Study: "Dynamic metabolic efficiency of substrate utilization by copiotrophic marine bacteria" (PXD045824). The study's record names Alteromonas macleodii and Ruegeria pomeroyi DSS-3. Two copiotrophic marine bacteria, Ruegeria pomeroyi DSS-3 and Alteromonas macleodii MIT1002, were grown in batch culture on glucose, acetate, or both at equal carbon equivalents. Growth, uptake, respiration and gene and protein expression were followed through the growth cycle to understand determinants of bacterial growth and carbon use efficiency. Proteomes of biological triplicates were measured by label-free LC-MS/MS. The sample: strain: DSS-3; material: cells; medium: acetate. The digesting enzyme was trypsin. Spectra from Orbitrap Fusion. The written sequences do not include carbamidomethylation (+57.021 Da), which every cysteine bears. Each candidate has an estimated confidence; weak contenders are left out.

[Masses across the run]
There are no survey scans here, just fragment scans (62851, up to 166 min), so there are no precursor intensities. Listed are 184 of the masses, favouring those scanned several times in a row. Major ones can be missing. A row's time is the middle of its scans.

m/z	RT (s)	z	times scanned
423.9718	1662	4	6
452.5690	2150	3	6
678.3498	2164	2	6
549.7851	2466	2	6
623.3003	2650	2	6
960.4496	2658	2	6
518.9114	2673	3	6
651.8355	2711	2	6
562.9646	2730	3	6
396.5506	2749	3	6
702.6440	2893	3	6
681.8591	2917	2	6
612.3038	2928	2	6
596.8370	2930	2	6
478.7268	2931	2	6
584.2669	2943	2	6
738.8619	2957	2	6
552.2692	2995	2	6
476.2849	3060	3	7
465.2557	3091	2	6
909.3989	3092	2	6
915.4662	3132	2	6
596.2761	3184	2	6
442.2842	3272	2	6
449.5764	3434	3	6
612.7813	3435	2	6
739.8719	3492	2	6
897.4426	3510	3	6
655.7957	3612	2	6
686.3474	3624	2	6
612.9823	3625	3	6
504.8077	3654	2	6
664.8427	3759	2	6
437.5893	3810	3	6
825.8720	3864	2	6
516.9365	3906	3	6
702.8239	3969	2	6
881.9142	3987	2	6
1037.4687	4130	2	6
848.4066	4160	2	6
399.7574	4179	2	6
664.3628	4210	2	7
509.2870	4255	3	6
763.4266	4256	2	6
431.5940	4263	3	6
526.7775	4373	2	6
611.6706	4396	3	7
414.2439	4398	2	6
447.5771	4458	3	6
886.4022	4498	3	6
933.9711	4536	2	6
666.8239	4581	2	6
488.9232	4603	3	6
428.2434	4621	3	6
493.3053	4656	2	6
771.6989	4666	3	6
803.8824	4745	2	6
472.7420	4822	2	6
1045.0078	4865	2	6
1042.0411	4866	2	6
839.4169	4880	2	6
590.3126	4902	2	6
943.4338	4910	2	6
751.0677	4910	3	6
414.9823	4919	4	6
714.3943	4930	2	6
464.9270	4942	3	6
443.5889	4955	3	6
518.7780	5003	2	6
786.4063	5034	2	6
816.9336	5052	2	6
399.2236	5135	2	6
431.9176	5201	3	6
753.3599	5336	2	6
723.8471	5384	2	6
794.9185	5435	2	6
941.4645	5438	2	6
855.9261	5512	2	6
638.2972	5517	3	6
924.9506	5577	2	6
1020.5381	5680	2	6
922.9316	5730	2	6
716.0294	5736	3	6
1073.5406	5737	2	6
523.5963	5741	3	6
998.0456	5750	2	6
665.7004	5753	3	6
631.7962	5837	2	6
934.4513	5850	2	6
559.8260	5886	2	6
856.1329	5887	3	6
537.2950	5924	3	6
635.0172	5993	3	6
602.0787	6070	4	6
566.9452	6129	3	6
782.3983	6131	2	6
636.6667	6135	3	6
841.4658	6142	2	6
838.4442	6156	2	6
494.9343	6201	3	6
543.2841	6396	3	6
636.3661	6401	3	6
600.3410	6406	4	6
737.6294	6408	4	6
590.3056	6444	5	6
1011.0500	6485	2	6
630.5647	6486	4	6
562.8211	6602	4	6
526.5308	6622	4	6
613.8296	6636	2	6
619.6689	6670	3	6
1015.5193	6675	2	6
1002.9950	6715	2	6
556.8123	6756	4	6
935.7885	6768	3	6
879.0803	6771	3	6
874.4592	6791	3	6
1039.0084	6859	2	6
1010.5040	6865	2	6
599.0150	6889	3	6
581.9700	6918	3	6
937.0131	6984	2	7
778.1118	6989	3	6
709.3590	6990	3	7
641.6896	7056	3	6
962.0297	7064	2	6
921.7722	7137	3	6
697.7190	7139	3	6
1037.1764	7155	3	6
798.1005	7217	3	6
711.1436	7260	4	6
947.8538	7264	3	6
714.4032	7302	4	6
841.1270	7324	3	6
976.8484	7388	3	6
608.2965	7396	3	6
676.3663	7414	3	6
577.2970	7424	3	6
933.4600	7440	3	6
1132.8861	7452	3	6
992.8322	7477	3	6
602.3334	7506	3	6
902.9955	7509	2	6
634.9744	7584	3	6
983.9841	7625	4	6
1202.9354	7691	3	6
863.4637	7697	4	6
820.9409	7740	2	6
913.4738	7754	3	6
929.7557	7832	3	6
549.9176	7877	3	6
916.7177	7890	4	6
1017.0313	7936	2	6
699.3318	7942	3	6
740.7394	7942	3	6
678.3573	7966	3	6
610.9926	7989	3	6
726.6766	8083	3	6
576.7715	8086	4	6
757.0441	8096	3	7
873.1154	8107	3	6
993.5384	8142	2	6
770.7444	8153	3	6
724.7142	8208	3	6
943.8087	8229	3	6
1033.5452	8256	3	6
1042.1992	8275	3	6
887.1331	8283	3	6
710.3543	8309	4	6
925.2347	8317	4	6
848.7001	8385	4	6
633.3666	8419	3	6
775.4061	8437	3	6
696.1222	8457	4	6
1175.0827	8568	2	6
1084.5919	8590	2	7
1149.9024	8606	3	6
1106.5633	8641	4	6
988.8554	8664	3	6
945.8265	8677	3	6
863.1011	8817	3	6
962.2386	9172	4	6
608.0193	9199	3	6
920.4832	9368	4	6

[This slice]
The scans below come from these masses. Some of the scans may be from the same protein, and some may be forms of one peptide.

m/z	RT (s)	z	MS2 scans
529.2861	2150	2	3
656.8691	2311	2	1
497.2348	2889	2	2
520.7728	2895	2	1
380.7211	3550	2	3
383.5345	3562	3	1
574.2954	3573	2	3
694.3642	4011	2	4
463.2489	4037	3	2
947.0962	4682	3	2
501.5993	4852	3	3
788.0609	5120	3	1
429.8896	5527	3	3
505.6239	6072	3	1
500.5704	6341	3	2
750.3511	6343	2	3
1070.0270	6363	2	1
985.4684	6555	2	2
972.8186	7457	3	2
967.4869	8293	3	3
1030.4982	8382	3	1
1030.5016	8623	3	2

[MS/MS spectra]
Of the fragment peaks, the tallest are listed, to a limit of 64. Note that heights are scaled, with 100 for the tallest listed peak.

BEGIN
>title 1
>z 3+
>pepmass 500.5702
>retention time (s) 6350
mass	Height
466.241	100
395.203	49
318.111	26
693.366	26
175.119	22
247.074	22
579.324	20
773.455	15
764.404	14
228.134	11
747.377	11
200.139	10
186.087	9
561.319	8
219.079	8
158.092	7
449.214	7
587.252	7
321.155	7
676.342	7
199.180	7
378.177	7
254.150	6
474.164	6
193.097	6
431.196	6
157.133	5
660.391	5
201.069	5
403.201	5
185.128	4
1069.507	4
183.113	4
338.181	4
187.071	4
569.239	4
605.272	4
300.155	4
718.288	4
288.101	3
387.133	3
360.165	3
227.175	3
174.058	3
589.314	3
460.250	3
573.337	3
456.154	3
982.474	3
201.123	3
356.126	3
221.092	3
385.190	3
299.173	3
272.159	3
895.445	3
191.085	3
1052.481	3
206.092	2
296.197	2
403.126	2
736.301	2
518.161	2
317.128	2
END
Assigned peaks: AL-CO internal = 157.13, y1-NH3 = 158.09, y1 = 175.12, LS-H2O internal = 183.11, AL internal = 185.13, AN internal = 186.09, DA internal = 187.07, GY-CO internal = 193.10, NI-CO internal = 200.14, LS internal = 201.12, a2 = 219.08, GY internal = 221.09, NI internal = 228.13, b2 = 247.07, ALS-H2O internal = 254.15, ALS internal = 272.16, ANI internal = 299.17, DAL internal = 300.16, MAN internal = 317.13, b3 = 318.11, y2-NH3 = 321.16, y2 = 338.18, y3-NH3 = 378.18, y3 = 395.20, a4 = 403.20, b4 = 431.20, y4-NH3 = 449.21, y4 = 466.24, y5 = 579.32, b6-H2O = 587.25, y6-NH3 = 676.34, y6 = 693.37, b7-H2O = 718.29, b7 = 736.30, y7-NH3 = 747.38, y7 = 764.40, y8 = 895.45, y9 = 982.47, y10-NH3 = 1052.48, y10 = 1069.51
Sequence: MDALSSMANIAGYR
Probability correct: 99%
Lower-ranked matches: none close

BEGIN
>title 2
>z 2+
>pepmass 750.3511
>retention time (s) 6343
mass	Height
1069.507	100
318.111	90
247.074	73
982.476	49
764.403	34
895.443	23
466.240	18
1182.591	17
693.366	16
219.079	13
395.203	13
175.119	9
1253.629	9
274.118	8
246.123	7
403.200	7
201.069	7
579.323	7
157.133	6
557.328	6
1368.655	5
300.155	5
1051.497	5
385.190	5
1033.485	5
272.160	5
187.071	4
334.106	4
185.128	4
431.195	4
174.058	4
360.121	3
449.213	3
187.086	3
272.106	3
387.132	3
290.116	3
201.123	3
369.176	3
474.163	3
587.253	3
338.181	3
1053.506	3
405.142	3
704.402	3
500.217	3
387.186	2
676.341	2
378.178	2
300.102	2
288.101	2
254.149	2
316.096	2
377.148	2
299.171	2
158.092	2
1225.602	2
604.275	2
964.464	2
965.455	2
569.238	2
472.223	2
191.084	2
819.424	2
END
Same neutral mass as scan 1, at another charge and at about the same time. The peaks in common include scan 1's y3, y4, y5, y6, y7, y8, y9 and y10.
Assigned peaks: AL-CO internal = 157.13, y1-NH3 = 158.09, y1 = 175.12, AL internal = 185.13, DA internal = 187.07, LS internal = 201.12, a2 = 219.08, b2 = 247.07, ALS-H2O internal = 254.15, ALS internal = 272.16, a3 = 290.12, ANI internal = 299.17, b3-H2O = 300.10, DAL internal = 300.16, b3 = 318.11, y2 = 338.18, SSMA internal = 377.15, y3-NH3 = 378.18, DALS internal = 387.19, y3 = 395.20, a4 = 403.20, b4 = 431.20, y4-NH3 = 449.21, y4 = 466.24, b5-H2O = 500.22, y5 = 579.32, b6-H2O = 587.25, y6-NH3 = 676.34, y6 = 693.37, y7 = 764.40, y8 = 895.44, y9-H2O = 964.46, y9-NH3 = 965.46, y9 = 982.48, y10-H2O = 1051.50, y10 = 1069.51, y11 = 1182.59, y12 = 1253.63, y13 = 1368.66
Sequence: MDALSSMANIAGYR
Probability correct: 99%
Lower-ranked matches: none close

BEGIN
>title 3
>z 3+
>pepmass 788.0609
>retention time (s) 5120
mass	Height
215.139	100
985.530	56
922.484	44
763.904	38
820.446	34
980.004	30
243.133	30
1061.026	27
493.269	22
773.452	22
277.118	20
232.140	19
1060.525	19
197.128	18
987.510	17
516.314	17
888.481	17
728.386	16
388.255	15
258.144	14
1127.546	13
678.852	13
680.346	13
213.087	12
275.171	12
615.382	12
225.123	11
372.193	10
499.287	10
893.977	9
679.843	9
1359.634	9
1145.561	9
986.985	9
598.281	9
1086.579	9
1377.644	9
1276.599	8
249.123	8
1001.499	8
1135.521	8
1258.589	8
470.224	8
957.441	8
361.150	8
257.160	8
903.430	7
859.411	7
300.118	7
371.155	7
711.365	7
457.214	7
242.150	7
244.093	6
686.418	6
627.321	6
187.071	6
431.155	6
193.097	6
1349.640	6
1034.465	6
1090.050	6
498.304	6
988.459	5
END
Assigned peaks: EG internal = 187.07, PD internal = 213.09, a2 = 215.14, b2-H2O = 225.12, QL internal = 242.15, b2 = 243.13, EN internal = 244.09, FE-CO internal = 249.12, y2-H2O = 257.16, y2-NH3 = 258.14, y2 = 275.17, FE internal = 277.12, PDS internal = 300.12, PDSA internal = 371.16, b3-H2O = 372.19, y3 = 388.26, GENR internal = 457.21, PDSAV internal = 470.22, y9 2+ = 493.27, y4-H2O = 498.30, y4-NH3 = 499.29, y4 = 516.31, PDSAVQ internal = 598.28, y5 = 615.38, y6 = 686.42, y14-NH3 2+ = 763.90, y7 = 773.45, y8 = 888.48, b8-H2O = 957.44, y9 = 985.53, y18 2+ = 986.99, y19 2+ = 1060.53, y19 2+ isotope = 1061.03, y10 = 1086.58, b10-H2O = 1127.55, b10 = 1145.56, b11-H2O = 1258.59, b11 = 1276.60, b12-H2O = 1359.63, b12 = 1377.64
Sequence: EIFEGENRVAMTPDSAVQLQK
Probability correct: 99%
Lower-ranked matches: none close

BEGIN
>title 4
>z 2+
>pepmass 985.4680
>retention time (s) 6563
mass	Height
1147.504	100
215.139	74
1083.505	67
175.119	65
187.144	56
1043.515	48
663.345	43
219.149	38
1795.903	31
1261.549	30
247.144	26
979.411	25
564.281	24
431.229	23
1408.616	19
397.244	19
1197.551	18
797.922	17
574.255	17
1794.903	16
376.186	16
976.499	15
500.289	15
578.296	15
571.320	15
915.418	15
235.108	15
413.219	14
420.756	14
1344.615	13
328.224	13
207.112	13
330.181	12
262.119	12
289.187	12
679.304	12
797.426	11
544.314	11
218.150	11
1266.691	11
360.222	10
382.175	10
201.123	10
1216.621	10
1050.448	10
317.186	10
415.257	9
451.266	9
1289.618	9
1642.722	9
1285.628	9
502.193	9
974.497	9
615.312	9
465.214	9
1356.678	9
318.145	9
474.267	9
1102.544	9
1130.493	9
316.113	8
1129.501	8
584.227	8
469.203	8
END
Assigned peaks: a2 = 187.14, y2-NH3 = 201.12, SF-CO internal = 207.11, b2 = 215.14, y2 = 218.15, SF internal = 235.11, FN internal = 262.12, y3 = 289.19, b3 = 328.22, y4 = 360.22, SFF internal = 382.18, b4-H2O = 397.24, b4 = 415.26, PAGNE internal = 469.20, b5-H2O = 544.31, y6 = 564.28, y12 2+ = 574.26, PAGNED internal = 584.23, y7-CH4SO = 615.31, y7 = 679.30, y10-CH4SO = 915.42, b9-NH3 = 974.50, y10 = 979.41, y11 = 1050.45, y12-CH4SO = 1083.51, y12-H2O = 1129.50, y12-NH3 = 1130.49, y12 = 1147.50, y13-CH4SO = 1197.55, y13 = 1261.55, y14-CH4SO = 1344.62, y14 = 1408.62, y16 = 1642.72
Sequence: TLISFFNPAGNEDGM(+15.99)AAAK
Probability correct: 99%
Lower-ranked matches: none close
Likely co-fragmented peptide: FVEFYGTGLDRLPLADR, charge 2, m/z 985.01; its peaks: y1 = 175.12, b2 = 247.14, b3 = 376.19, y4 = 474.27, y5 = 571.32, b11 = 1285.63, b16 = 1794.90

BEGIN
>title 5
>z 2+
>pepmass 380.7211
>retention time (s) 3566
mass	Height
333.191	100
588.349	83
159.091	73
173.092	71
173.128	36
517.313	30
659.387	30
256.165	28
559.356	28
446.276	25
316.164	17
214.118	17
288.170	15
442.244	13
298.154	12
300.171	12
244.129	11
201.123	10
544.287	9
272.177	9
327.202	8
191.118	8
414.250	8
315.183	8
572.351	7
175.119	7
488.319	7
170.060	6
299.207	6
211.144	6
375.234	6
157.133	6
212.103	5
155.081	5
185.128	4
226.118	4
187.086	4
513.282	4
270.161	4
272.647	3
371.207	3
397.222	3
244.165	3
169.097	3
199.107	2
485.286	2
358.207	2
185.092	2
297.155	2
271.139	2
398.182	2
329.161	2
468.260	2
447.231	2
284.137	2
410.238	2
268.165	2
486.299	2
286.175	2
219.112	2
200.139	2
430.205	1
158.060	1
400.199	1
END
Assigned peaks: b2-H2O = 155.08, AL-CO internal = 157.13, immonium W = 159.09, b2 = 173.09, AL internal = 185.13, AAA internal = 214.12, b3-H2O = 226.12, b3 = 244.13, AAL internal = 256.17, LW-CO internal = 272.18, b4-H2O = 297.16, LW internal = 300.17, y2-H2O = 315.18, y2-NH3 = 316.16, AAAL internal = 327.20, y2 = 333.19, ALW internal = 371.21, b5-H2O = 410.24, AALW internal = 442.24, y3 = 446.28, y4 = 517.31, y5 = 588.35, y6 = 659.39
Sequence: TAAALWK
Probability correct: 99%
Lower-ranked matches: none close

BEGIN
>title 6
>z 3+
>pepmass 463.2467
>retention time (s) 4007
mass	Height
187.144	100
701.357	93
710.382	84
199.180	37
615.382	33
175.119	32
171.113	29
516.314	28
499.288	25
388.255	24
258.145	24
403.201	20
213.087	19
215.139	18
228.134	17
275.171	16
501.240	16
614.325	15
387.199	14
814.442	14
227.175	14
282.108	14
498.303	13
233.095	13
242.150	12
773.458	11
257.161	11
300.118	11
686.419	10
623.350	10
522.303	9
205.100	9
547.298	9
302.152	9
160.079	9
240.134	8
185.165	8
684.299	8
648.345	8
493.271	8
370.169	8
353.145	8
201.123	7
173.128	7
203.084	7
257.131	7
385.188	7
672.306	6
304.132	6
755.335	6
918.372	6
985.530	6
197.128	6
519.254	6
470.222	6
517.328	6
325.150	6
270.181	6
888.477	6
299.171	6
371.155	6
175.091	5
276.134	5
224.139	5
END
Compared with scan 3, this peptide measures about 974.44 Da lighter. Recurring here: scan 3's y3, y4, y5, y6, y7, y8, y9 and y9 2+. Moved by the same mass: scan 3's b10 to 171.11 (b2 here), b11 to 302.15 (b3 here), b12 to 403.20 (b4 here).
Assigned peaks: b2 = 171.11, y2-H2O = 257.16, y2-NH3 = 258.15, y2 = 275.17, PDS-H2O internal = 282.11, AVQ internal = 299.17, PDS internal = 300.12, b3 = 302.15, AMT internal = 304.13, PDSA internal = 371.16, b4-H2O = 385.19, y3 = 388.26, b4 = 403.20, PDSAV internal = 470.22, y9 2+ = 493.27, y4-H2O = 498.30, y4-NH3 = 499.29, y4 = 516.31, y5 = 615.38, b7-H2O = 684.30, y6 = 686.42, b8-H2O = 755.34, y7 = 773.46, y8 = 888.48, y9 = 985.53
Sequence: VAMTPDSAVQLQK
Probability correct: 99%
Lower-ranked matches: none close

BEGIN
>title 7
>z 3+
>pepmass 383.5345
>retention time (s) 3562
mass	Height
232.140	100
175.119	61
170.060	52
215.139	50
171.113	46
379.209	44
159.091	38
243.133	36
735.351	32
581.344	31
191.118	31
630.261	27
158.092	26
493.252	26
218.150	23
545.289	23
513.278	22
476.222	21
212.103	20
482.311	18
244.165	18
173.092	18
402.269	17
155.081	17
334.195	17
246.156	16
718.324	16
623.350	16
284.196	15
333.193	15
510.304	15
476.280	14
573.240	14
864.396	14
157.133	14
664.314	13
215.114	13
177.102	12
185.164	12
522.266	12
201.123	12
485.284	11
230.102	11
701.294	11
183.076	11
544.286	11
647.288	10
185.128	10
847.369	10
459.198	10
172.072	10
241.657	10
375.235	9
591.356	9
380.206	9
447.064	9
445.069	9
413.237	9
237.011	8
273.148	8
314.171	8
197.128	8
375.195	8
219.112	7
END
Assigned peaks: y1-NH3 = 158.09, b2 = 171.11, y1 = 175.12, y2-NH3 = 215.11, y2 = 232.14, b3 = 284.20, IEA internal = 314.17, y3 = 379.21, b4 = 413.24, y4-NH3 = 476.22, y4 = 493.25, y6-NH3 = 647.29, y6 = 664.31, y7-NH3 = 718.32, y7 = 735.35, y8-NH3 = 847.37, y8 = 864.40
Sequence: AVIEAGNNFGR selected as M+1
Probability correct: 99%
Lower-ranked matches: none close

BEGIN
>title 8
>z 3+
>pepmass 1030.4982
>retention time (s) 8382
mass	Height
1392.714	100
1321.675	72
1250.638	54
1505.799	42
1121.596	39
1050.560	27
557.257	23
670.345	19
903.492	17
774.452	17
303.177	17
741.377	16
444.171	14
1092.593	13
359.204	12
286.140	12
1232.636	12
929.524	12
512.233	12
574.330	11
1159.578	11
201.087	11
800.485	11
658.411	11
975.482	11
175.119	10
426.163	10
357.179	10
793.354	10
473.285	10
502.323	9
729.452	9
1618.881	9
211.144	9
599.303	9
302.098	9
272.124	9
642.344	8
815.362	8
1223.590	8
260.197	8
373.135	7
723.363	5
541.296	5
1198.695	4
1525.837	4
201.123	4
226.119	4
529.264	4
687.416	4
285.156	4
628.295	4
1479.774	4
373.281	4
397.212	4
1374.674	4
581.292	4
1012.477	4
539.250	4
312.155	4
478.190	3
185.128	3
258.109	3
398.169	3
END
Assigned peaks: y2 = 260.20, y3 = 373.28, y4 = 502.32, y6 = 658.41, y7 = 729.45, b7 = 793.35, y8 = 800.49, y9 = 929.52, y10 = 1092.59
Sequence: LGYDCAIESGAGAAAGFSDALYEAAGVEIIK
Probability correct: 90%
Lower-ranked matches: none close

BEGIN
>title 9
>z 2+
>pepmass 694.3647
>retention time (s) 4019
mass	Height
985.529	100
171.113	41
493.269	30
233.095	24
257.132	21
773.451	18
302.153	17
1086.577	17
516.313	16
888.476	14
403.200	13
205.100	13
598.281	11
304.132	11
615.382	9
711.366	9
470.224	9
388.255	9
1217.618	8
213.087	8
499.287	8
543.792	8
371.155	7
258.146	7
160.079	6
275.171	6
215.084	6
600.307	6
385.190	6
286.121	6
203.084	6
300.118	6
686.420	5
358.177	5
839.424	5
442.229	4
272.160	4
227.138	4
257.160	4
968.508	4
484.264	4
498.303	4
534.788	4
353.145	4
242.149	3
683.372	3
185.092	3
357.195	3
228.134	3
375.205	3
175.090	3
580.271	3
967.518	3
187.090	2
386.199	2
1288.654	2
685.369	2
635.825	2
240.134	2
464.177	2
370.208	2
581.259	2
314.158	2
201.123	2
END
The same neutral mass as scan 6, in a different charge state and at about the same time. Shared peaks include scan 6's y3, y4, y5, y6, y7, y8, y9 and y9 2+.
Assigned peaks: b2 = 171.11, AM-CO internal = 175.09, PD-CO internal = 185.09, AM internal = 203.08, MT-CO internal = 205.10, PD internal = 213.09, MT-H2O internal = 215.08, VQ internal = 228.13, MT internal = 233.10, QL internal = 242.15, y2-H2O = 257.16, y2-NH3 = 258.15, y2 = 275.17, AMT-H2O internal = 286.12, PDS internal = 300.12, b3 = 302.15, AMT internal = 304.13, QLQ internal = 370.21, PDSA internal = 371.16, a4 = 375.21, b4-H2O = 385.19, y3 = 388.26, b4 = 403.20, PDSAV internal = 470.22, y9-H2O 2+ = 484.26, y9 2+ = 493.27, y4-H2O = 498.30, y4-NH3 = 499.29, y4 = 516.31, y10-H2O 2+ = 534.79, y10 2+ = 543.79, PDSAVQ internal = 598.28, y11-H2O 2+ = 600.31, y5 = 615.38, y12-H2O 2+ = 635.83, y6 = 686.42, y7 = 773.45, y8 = 888.48, y9-H2O = 967.52, y9-NH3 = 968.51, y9 = 985.53, y10 = 1086.58, y11 = 1217.62, y12 = 1288.65
Sequence: VAMTPDSAVQLQK
Probability correct: 99%
Lower-ranked matches: none close

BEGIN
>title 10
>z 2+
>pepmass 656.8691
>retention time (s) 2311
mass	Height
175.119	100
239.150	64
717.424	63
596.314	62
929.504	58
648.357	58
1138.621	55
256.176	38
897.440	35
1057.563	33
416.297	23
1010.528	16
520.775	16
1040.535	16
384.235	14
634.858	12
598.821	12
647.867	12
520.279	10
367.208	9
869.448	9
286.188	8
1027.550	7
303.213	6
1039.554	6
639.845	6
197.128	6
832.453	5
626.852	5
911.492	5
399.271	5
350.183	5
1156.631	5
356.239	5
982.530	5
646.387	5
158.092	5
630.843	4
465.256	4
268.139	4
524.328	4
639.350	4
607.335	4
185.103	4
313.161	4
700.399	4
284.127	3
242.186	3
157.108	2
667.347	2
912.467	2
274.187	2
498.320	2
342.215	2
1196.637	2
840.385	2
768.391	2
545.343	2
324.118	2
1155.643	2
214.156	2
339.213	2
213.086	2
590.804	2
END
Assigned peaks: y1-H2O = 157.11, y1-NH3 = 158.09, y1 = 175.12, PD internal = 213.09, b2-NH3 = 239.15, LK internal = 242.19, b2 = 256.18, y2-NH3 = 286.19, y2 = 303.21, a3 = 356.24, b3-NH3 = 367.21, b3 = 384.24, y3-NH3 = 399.27, y3 = 416.30, y8 2+ = 465.26, y9-H2O 2+ = 520.28, y9-NH3 2+ = 520.78, y4 = 545.34, b5 = 596.31, y10-NH3 2+ = 598.82, y10 2+ = 607.34, y5 = 646.39, prec-H2O 2+ = 647.87, prec-NH3 2+ = 648.36, b6 = 667.35, y6-NH3 = 700.40, y6 = 717.42, y7 = 832.45, a8 = 869.45, b8 = 897.44, y8-H2O = 911.49, y8 = 929.50, a9 = 982.53, b9 = 1010.53, y9-H2O = 1039.55, y9-NH3 = 1040.54, y9 = 1057.56, b10 = 1138.62, y10-NH3 = 1196.64
Sequence: VRQPDATELKR
Probability correct: 99%
Lower-ranked matches: none close

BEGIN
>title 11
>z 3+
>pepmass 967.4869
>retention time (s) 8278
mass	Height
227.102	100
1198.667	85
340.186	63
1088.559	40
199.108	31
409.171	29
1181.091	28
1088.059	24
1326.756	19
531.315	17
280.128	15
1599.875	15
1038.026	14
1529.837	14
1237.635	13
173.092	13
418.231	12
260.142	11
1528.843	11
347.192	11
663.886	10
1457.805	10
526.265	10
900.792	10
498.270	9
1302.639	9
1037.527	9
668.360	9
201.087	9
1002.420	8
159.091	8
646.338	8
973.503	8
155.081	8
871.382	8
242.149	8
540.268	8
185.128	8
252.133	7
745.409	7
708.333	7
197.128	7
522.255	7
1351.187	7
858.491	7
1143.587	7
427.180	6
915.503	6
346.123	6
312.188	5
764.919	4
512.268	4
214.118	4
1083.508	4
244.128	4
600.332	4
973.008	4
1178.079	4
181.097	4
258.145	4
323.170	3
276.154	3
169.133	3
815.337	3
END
Assigned peaks: PG internal = 155.08, immonium W = 159.09, a2 = 173.09, LA internal = 185.13, PE-CO internal = 199.11, b2 = 201.09, PE internal = 227.10, VAA internal = 242.15, GSV internal = 244.13, y2-H2O = 258.15, MK internal = 260.14, y2 = 276.15, b3-H2O = 280.13, PEL internal = 340.19, TED internal = 346.12, y3 = 347.19, b4-H2O = 409.17, y4 = 418.23, b4 = 427.18, a5 = 512.27, b5-H2O = 522.26, PELW internal = 526.27, y5 = 531.32, b5 = 540.27, y6 = 646.34, y13 2+ = 663.89, b6-H2O = 708.33, y7 = 745.41, y15 2+ = 764.92, y8 = 858.49, y25 3+ = 900.79, y18 2+ = 915.50, y19 2+ = 973.01, y19 2+ isotope = 973.50, y20 2+ = 1037.53, y20 2+ isotope = 1038.03, y21 2+ = 1088.06, y21 2+ isotope = 1088.56, y22 2+ = 1181.09, y12 = 1198.67, y23 2+ = 1237.64, y13 = 1326.76, y14 = 1457.81, y15 = 1528.84, y15 isotope = 1529.84, y16 = 1599.88
Sequence: EAPELWTEDMVAAMKPGSVIVDLAAEK
Probability correct: 99%
Lower-ranked matches: none close

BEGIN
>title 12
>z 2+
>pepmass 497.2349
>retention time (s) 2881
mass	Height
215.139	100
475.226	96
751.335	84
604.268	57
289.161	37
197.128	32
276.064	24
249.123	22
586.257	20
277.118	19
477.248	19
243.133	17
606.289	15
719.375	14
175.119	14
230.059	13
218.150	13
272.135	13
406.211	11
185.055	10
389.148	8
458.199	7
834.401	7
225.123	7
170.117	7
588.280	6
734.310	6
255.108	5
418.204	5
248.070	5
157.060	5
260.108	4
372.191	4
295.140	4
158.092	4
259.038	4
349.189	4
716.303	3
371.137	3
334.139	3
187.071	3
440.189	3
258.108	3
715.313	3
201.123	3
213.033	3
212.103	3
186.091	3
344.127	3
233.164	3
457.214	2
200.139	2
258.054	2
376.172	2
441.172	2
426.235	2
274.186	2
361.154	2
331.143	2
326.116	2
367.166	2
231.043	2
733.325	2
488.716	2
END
Assigned peaks: y1-NH3 = 158.09, y1 = 175.12, EG internal = 187.07, a2 = 215.14, b2-H2O = 225.12, b2 = 243.13, FE-CO internal = 249.12, y2-NH3 = 272.14, FE internal = 277.12, y2 = 289.16, FEG internal = 334.14, y6-H2O 2+ = 367.17, b3-H2O = 372.19, y6 2+ = 376.17, y3 = 418.20, y4-H2O = 457.21, y4-NH3 = 458.20, y4 = 475.23, y5-H2O = 586.26, y5 = 604.27, y6-H2O = 733.33, y6-NH3 = 734.31, y6 = 751.34
Sequence: EIFEGENR
Probability correct: 99%
Lower-ranked matches: none close
Likely co-fragmented peptide: CDLEAGMAK, charge 2, m/z 497.72; its peaks: y2 = 218.15, b2 = 276.06, y3 = 349.19, b3 = 389.15, y4 = 406.21, y5 = 477.25, y6 = 606.29, y7 = 719.38, y8 = 834.40

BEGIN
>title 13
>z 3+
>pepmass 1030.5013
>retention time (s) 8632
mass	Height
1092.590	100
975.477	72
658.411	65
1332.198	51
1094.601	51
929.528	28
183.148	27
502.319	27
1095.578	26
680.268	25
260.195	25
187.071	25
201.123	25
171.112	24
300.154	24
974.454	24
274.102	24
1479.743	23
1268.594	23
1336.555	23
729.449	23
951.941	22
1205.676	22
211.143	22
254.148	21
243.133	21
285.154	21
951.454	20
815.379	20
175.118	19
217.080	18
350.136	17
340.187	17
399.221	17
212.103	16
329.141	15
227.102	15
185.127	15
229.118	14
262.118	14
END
The same precursor as scan 8, but 4 min later. The peaks in common include scan 8's y2, y4, y6, y7, y9 and y10.
Assigned peaks: b2 = 171.11, y2 = 260.20, ESG internal = 274.10, DAL internal = 300.15, FSD internal = 350.14, GVEI internal = 399.22, y4 = 502.32, y6 = 658.41, b6 = 680.27, y7 = 729.45, y9 = 929.53, y10 = 1092.59, y11 = 1205.68
Sequence: LGYDCAIESGAGAAAGFSDALYEAAGVEIIK
Probability correct: 90%
Lower-ranked matches: none close

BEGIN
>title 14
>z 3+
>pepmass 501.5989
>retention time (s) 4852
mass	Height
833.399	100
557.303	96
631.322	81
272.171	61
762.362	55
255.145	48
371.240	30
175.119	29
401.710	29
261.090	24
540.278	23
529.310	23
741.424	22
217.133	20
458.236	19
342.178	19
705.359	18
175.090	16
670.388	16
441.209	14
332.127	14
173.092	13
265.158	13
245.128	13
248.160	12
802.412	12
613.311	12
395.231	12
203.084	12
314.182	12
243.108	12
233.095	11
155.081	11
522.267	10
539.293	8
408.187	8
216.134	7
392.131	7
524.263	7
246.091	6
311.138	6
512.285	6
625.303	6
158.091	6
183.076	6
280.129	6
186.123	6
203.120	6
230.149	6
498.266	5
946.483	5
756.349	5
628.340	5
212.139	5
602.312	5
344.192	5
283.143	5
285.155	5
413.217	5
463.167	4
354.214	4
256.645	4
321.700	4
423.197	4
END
Assigned peaks: y1-NH3 = 158.09, AM-CO internal = 175.09, y1 = 175.12, y3 2+ = 186.12, AM internal = 203.08, b2 = 216.13, ME-CO internal = 233.10, GAN internal = 243.11, b3-H2O = 255.15, ME internal = 261.09, y2 = 272.17, ANV internal = 285.16, AME internal = 332.13, GANV internal = 342.18, b4 = 344.19, y3-NH3 = 354.21, y3 = 371.24, MEM internal = 392.13, b5-NH3 = 441.21, b5 = 458.24, AMEM internal = 463.17, a6 = 529.31, b6-H2O = 539.29, b6-NH3 = 540.28, b6 = 557.30, y5-H2O = 613.31, y5 = 631.32, b7 = 670.39, b8 = 741.42, y6 = 762.36, y7 = 833.40, y8 = 946.48
Sequence: SKGANVIAMEMVPR
Probability correct: 99%
Lower-ranked matches: none close

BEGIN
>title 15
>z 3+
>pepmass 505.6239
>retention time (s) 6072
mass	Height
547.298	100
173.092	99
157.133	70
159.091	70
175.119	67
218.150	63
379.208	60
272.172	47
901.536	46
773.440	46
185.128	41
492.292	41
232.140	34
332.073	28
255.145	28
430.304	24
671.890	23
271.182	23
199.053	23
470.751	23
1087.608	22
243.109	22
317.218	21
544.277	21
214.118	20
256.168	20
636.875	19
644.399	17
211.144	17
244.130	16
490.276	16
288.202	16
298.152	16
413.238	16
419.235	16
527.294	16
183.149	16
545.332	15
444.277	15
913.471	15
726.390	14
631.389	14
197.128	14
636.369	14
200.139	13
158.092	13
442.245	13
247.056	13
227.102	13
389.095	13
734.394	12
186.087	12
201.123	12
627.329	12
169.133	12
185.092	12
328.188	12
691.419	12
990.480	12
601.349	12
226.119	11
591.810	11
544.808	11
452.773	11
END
Against scan 5, this peptide measures about 754.42 Da heavier. Shared peaks include scan 5's b2 and b3. Shifted by that mass: scan 5's y2 to 1087.61 (y9 here).
Assigned peaks: immonium W = 159.09, b2 = 173.09, y2-H2O = 200.14, y2-NH3 = 201.12, AAA internal = 214.12, y2 = 218.15, b3-H2O = 226.12, b3 = 244.13, AAL internal = 256.17, y3 = 317.22, VDI internal = 328.19, y4 = 430.30, AALW internal = 442.25, y5 = 545.33, y11 2+ = 636.37, y11 2+ isotope = 636.88, y6 = 644.40, y12 2+ = 671.89, y7 = 773.44, y8 = 901.54, y9 = 1087.61
Sequence: TAAALWKEVDIVAK
Probability correct: 99%
Lower-ranked matches: none close

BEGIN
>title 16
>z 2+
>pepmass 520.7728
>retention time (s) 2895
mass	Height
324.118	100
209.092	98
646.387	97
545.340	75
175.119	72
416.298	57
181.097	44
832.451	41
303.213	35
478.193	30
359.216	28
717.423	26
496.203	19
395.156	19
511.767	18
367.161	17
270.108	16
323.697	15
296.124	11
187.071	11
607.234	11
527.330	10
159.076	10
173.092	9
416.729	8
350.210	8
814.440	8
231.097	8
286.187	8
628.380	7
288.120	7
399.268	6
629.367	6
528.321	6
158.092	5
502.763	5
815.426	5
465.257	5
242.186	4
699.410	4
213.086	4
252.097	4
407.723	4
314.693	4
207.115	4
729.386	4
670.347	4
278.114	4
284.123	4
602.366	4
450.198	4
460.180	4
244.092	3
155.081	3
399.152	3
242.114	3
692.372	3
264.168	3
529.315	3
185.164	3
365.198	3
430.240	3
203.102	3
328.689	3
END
Against scan 10, the neutral mass is about 272.19 Da lighter. Shared peaks include that scan's y1, y2, y3, y4, y5, y6, y7 and y8 2+. Shifted by that mass: scan 10's b5 to 324.12 (b3 here), b6 to 395.16 (b4 here).
Assigned peaks: AT-H2O internal = 155.08, y1-NH3 = 158.09, DA-CO internal = 159.08, AT internal = 173.09, y1 = 175.12, a2 = 181.10, DA internal = 187.07, TE-CO internal = 203.10, b2 = 209.09, PD internal = 213.09, TE internal = 231.10, LK internal = 242.19, y4-H2O 2+ = 264.17, DAT-H2O internal = 270.11, PDA internal = 284.12, y2-NH3 = 286.19, DAT internal = 288.12, a3 = 296.12, y2 = 303.21, y5-H2O 2+ = 314.69, y5 2+ = 323.70, b3 = 324.12, y6-H2O 2+ = 350.21, y6 2+ = 359.22, a4 = 367.16, b4 = 395.16, y3-NH3 = 399.27, y7-H2O 2+ = 407.72, y3 = 416.30, y7 2+ = 416.73, y8 2+ = 465.26, b5-H2O = 478.19, b5 = 496.20, prec-H2O 2+ = 511.77, y4-H2O = 527.33, y4 = 545.34, b6-H2O = 607.23, y5-H2O = 628.38, y5-NH3 = 629.37, y5 = 646.39, y6-H2O = 699.41, y6 = 717.42, y7-H2O = 814.44, y7-NH3 = 815.43, y7 = 832.45
Sequence: (-17.03)-QPDATELKR
Probability correct: 99%
Lower-ranked matches: none close

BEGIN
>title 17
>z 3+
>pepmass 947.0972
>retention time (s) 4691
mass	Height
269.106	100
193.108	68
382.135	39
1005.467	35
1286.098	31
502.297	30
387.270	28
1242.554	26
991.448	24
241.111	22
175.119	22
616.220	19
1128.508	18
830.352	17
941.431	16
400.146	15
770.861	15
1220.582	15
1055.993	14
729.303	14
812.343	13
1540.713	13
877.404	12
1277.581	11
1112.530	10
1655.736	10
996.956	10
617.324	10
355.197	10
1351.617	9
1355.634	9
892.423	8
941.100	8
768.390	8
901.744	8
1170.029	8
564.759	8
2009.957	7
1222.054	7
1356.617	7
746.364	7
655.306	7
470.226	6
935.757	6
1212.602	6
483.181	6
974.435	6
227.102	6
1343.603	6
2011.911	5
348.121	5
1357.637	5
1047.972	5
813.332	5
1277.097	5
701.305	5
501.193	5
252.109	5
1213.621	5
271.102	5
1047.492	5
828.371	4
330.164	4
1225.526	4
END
Assigned peaks: y1 = 175.12, PE internal = 227.10, a2 = 241.11, NH internal = 252.11, b2 = 269.11, TDL internal = 330.16, MTD internal = 348.12, PEK internal = 355.20, b3-H2O = 382.14, y3 = 387.27, b3 = 400.15, PEKD internal = 470.23, b4-H2O = 483.18, b4 = 501.19, y4 = 502.30, y9 2+ = 564.76, b5 = 616.22, y5 = 617.32, PEKDGQ internal = 655.31, a6 = 701.31, b6 = 729.30, y6 = 746.36, y13 2+ = 770.86, b7-H2O = 812.34, y14 2+ = 828.37, b7 = 830.35, y7 = 877.40, y15 2+ = 892.42, prec-H2O 3+ = 941.10, prec-H2O 3+ isotope = 941.43, y8 = 991.45, y17-NH3 2+ = 996.96, y17 2+ = 1005.47, y18 2+ = 1055.99, y19 2+ = 1112.53, y9 = 1128.51, y21 2+ = 1220.58, y10-NH3 = 1225.53, y10 = 1242.55, y22-H2O 2+ = 1277.10, y22-NH3 2+ = 1277.58, y22 2+ = 1286.10, y23 2+ = 1351.62, y11 = 1355.63, y13 = 1540.71, y14 = 1655.74
Sequence: HMMTDLTPEKDGQINHNMEDDVIR
Probability correct: 99%
Lower-ranked matches: none close

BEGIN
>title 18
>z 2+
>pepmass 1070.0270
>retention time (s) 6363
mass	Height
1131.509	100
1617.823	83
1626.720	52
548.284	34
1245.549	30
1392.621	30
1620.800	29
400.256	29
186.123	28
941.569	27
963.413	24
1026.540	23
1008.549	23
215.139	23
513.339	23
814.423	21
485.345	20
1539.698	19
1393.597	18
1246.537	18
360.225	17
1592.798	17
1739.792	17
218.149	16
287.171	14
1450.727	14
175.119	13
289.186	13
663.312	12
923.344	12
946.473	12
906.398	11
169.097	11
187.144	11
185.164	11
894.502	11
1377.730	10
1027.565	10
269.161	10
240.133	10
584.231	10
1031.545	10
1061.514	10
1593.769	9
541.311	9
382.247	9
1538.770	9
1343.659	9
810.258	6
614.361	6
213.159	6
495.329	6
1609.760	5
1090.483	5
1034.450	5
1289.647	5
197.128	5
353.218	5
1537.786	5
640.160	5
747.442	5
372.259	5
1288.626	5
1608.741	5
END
Relative to scan 4, the neutral mass is about 169.12 Da heavier. Shared peaks include that scan's y2, y3 and y4.
Assigned peaks: b2-NH3 = 169.10, b2 = 186.12, TL-CO internal = 187.14, TL-H2O internal = 197.13, TL internal = 215.14, y2 = 218.15, b3-H2O = 269.16, b3 = 287.17, y3 = 289.19, y4 = 360.23, a4 = 372.26, b4-H2O = 382.25, b4 = 400.26, a5 = 485.35, b5-H2O = 495.33, b5 = 513.34, y6 = 548.28, PAGNED internal = 584.23, y7 = 663.31, b7 = 747.44, b8 = 894.50, y9 = 906.40, y10 = 963.41, b9 = 1008.55, y11 = 1034.45, prec-NH3 2+ = 1061.51, y12 = 1131.51, y13 = 1245.55, y14 = 1392.62, y15 = 1539.70, y16 = 1626.72, y17 = 1739.79
Sequence: GKTLISFFNPAGNEDGMAAAK
Probability correct: 99%
Lower-ranked matches: none close

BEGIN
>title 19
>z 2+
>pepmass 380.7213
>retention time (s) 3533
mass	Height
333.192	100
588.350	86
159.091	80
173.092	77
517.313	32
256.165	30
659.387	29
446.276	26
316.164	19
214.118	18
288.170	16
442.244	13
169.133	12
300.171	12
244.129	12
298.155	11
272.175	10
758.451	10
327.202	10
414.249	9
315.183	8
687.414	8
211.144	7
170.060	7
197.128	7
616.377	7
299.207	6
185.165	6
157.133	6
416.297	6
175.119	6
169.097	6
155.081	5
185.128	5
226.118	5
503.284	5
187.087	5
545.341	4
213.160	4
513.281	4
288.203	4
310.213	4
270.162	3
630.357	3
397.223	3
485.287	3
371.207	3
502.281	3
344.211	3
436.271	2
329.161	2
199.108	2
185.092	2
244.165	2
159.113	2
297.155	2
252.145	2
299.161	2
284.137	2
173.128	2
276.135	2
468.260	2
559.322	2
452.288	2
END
The same precursor as scan 5. Recurring here: that scan's b2, b3, y2, y3, y4, y5 and y6.
Assigned peaks: b2-H2O = 155.08, AL-CO internal = 157.13, immonium W = 159.09, b2 = 173.09, AL internal = 185.13, AAA internal = 214.12, b3-H2O = 226.12, b3 = 244.13, AAL internal = 256.17, LW-CO internal = 272.18, b4-H2O = 297.16, LW internal = 300.17, y2-H2O = 315.18, y2-NH3 = 316.16, AAAL internal = 327.20, y2 = 333.19, ALW internal = 371.21, AALW internal = 442.24, y3 = 446.28, y4 = 517.31, y5 = 588.35, y6 = 659.39
Sequence: TAAALWK
Probability correct: 99%
Lower-ranked matches: none close

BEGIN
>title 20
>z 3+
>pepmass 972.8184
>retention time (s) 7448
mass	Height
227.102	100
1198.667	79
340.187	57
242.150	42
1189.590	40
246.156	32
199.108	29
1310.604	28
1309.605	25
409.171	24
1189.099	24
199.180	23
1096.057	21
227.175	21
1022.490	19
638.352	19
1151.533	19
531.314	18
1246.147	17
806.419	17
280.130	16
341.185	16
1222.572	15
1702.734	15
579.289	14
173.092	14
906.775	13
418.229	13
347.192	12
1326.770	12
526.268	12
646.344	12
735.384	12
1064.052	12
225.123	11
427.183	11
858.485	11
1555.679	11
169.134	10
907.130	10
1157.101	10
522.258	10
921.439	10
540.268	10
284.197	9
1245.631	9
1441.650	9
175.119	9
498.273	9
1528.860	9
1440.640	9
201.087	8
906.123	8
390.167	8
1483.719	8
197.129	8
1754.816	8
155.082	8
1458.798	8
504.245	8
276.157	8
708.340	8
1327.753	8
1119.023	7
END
Compared with scan 11, this peptide measures about 15.99 Da heavier. Recurring here: that scan's y3, y4, y5, y6, y8, y12, y13 and y15. Shifted by that mass, divided by the ion's charge: scan 11's y21 2+ to 1096.06, y22 2+ to 1189.10, y23 2+ to 1245.63, y25 3+ to 906.12.
Assigned peaks: a2 = 173.09, b2 = 201.09, y2 = 276.16, b3-H2O = 280.13, PEL internal = 340.19, PGSV internal = 341.19, y3 = 347.19, b4-H2O = 409.17, y4 = 418.23, b4 = 427.18, b5-H2O = 522.26, PELW internal = 526.27, y5 = 531.31, b5 = 540.27, y6 = 646.34, b6-H2O = 708.34, y8 = 858.49, y25 3+ = 906.12, y21-CH4SO 2+ = 1064.05, y21 2+ = 1096.06, y22-CH4SO 2+ = 1157.10, y22 2+ = 1189.10, y12 = 1198.67, y23 2+ = 1245.63, y13 = 1326.77, b13-H2O = 1441.65, y15 = 1528.86
Sequence: EAPELWTEDM(+15.99)VAAMKPGSVIVDLAAEK
Probability correct: 85%
Lower-ranked matches: EAPELWTEDMVAAM(+15.99)KPGSVIVDLAAEK - 15%
These differ only in where the modification sits.
Likely co-fragmented peptide: LQFDMSAETDAGVAFDAR, charge 2, m/z 972.44; its peaks: y1 = 175.12, b2 = 242.15, y2 = 246.16, b4 = 504.25, y5 = 579.29, y7 = 735.38, y8 = 806.42, y9 = 921.44, y10 = 1022.49, y11 = 1151.53, y12 = 1222.57, y13 = 1309.61, y14 = 1440.64, y15 = 1555.68, y16 = 1702.73

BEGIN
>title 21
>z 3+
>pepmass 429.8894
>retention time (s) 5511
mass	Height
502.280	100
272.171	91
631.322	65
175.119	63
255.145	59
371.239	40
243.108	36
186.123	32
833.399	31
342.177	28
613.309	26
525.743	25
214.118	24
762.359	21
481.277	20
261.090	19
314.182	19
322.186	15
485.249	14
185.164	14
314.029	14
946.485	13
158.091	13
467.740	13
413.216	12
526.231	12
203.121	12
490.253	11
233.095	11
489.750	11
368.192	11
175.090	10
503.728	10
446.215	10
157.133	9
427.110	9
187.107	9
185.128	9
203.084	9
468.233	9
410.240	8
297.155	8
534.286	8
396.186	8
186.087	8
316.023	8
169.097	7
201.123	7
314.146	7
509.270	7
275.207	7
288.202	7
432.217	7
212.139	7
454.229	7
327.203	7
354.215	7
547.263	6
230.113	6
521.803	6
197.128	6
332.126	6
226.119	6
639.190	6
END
Relative to scan 14, the neutral mass is about 215.13 Da lighter. Shared peaks include that scan's y1, y2, y3, y3 2+, y5, y6, y7 and y8. Moved by the same mass: that scan's b5 to 243.11 (b3 here), b6 to 342.18 (b4 here).
Assigned peaks: IA-CO internal = 157.13, y1-NH3 = 158.09, AM-CO internal = 175.09, y1 = 175.12, IA internal = 185.13, AN internal = 186.09, y3 2+ = 186.12, VP internal = 197.13, AM internal = 203.08, NV internal = 214.12, ME-CO internal = 233.10, b3 = 243.11, y2-NH3 = 255.15, ME internal = 261.09, y2 = 272.17, a4 = 314.18, NVI internal = 327.20, AME internal = 332.13, b4 = 342.18, y3-NH3 = 354.22, y3 = 371.24, y4-NH3 = 485.25, y4 = 502.28, b6-NH3 = 509.27, y5-H2O = 613.31, y5 = 631.32, y6 = 762.36, y7 = 833.40, y8 = 946.49
Sequence: GANVIAMEMVPR
Probability correct: 99%
Lower-ranked matches: none close

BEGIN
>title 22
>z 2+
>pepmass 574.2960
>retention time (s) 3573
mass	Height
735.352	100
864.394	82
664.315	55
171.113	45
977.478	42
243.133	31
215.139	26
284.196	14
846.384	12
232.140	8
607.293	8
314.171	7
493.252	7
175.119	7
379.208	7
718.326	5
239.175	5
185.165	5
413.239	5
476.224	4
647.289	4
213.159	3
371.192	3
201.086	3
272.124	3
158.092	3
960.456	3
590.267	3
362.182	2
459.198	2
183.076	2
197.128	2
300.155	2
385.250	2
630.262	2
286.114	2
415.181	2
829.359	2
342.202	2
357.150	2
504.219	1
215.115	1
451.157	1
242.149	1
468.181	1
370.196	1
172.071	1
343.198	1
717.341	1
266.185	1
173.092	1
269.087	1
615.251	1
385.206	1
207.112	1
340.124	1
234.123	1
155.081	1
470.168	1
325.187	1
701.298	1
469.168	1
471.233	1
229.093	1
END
Assigned peaks: y1-NH3 = 158.09, b2 = 171.11, GN internal = 172.07, EA-CO internal = 173.09, y1 = 175.12, EA-H2O internal = 183.08, VI-CO internal = 185.17, EA internal = 201.09, VI internal = 213.16, y2-NH3 = 215.12, IE-CO internal = 215.14, NN internal = 229.09, y2 = 232.14, IE internal = 243.13, b3-H2O = 266.19, b3 = 284.20, GNN internal = 286.11, IEA internal = 314.17, VIE internal = 342.20, AGNN internal = 357.15, y3-NH3 = 362.18, IEAG internal = 371.19, y3 = 379.21, b4 = 413.24, y4-NH3 = 476.22, y4 = 493.25, y5-NH3 = 590.27, y5 = 607.29, y6-NH3 = 647.29, y6 = 664.32, y7-NH3 = 718.33, y7 = 735.35, y8-H2O = 846.38, y8 = 864.39, y9-NH3 = 960.46, y9 = 977.48
Sequence: AVIEAGNNFGR
Probability correct: 99%
Lower-ranked matches: none close

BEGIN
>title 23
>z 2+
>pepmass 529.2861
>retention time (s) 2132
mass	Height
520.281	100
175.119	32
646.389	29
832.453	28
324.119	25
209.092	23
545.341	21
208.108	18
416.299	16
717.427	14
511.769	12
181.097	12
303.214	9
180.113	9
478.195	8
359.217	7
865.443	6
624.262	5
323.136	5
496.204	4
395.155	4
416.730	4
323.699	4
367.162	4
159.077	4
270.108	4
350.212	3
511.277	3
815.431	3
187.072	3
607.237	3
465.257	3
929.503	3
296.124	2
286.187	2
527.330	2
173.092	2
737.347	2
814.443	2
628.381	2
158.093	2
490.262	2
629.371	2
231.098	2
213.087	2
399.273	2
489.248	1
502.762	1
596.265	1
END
Against scan 16, the neutral mass is about 17.03 Da heavier. Shared peaks include scan 16's y4, y5, y5 2+, y6, y6 2+, y7, y7 2+ and y8 2+.
Assigned peaks: y1-NH3 = 158.09, DA-CO internal = 159.08, AT internal = 173.09, y1 = 175.12, DA internal = 187.07, b2-H2O = 208.11, b2-NH3 = 209.09, PD internal = 213.09, TE internal = 231.10, y2-NH3 = 286.19, y2 = 303.21, b3-H2O = 323.14, y5 2+ = 323.70, b3-NH3 = 324.12, y6-H2O 2+ = 350.21, y6 2+ = 359.22, b4-NH3 = 395.16, y3-NH3 = 399.27, y3 = 416.30, y7 2+ = 416.73, y8 2+ = 465.26, b5-NH3 = 496.20, prec-H2O 2+ = 520.28, y4-H2O = 527.33, y4 = 545.34, b6-H2O = 624.26, y5-H2O = 628.38, y5 = 646.39, y6 = 717.43, b7-H2O = 737.35, y7-H2O = 814.44, y7-NH3 = 815.43, y7 = 832.45, b8-H2O = 865.44, y8 = 929.50
Sequence: QPDATELKR
Probability correct: 99%
Lower-ranked matches: none close

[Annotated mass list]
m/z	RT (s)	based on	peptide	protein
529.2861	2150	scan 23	QPDATELKR	pntA
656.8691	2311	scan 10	VRQPDATELKR	pntA
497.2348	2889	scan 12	EIFEGENR	pntA
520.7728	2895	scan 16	(-17.03)-QPDATELKR	pntA
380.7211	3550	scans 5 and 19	TAAALWK	pntA
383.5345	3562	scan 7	AVIEAGNNFGR selected as M+1	pntA
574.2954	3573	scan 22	AVIEAGNNFGR	pntA
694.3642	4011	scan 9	VAMTPDSAVQLQK	pntA
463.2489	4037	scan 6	VAMTPDSAVQLQK	pntA
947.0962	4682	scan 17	HMMTDLTPEKDGQINHNMEDDVIR	pntA
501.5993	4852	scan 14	SKGANVIAMEMVPR	pntA
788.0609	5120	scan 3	EIFEGENRVAMTPDSAVQLQK	pntA
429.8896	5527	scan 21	GANVIAMEMVPR	pntA
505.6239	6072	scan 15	TAAALWKEVDIVAK	pntA
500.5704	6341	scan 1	MDALSSMANIAGYR	pntA
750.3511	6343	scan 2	MDALSSMANIAGYR	pntA
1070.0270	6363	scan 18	GKTLISFFNPAGNEDGMAAAK	pntA
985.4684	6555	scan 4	TLISFFNPAGNEDGM(+15.99)AAAK	pntA
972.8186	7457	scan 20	EAPELWTEDM(+15.99)VAAMKPGSVIVDLAAEK (site uncertain)	pntA
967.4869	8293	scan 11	EAPELWTEDMVAAMKPGSVIVDLAAEK	pntA
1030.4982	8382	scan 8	LGYDCAIESGAGAAAGFSDALYEAAGVEIIK	pntA
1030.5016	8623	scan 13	LGYDCAIESGAGAAAGFSDALYEAAGVEIIK	pntA

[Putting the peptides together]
- Scans 1, 2, 3, 4, 5, 6, 7, 8, 9, 10, 11, 12, 13, 14, 15, 16, 17, 18, 19, 20, 21, 22 and 23: 16 peptides of NAD(P) transhydrogenase subunit alpha (pntA, Q5LPM8). These scans cover residues 8-84, 88-122, 129-153, 267-293 and 338-361 of its 523 residues.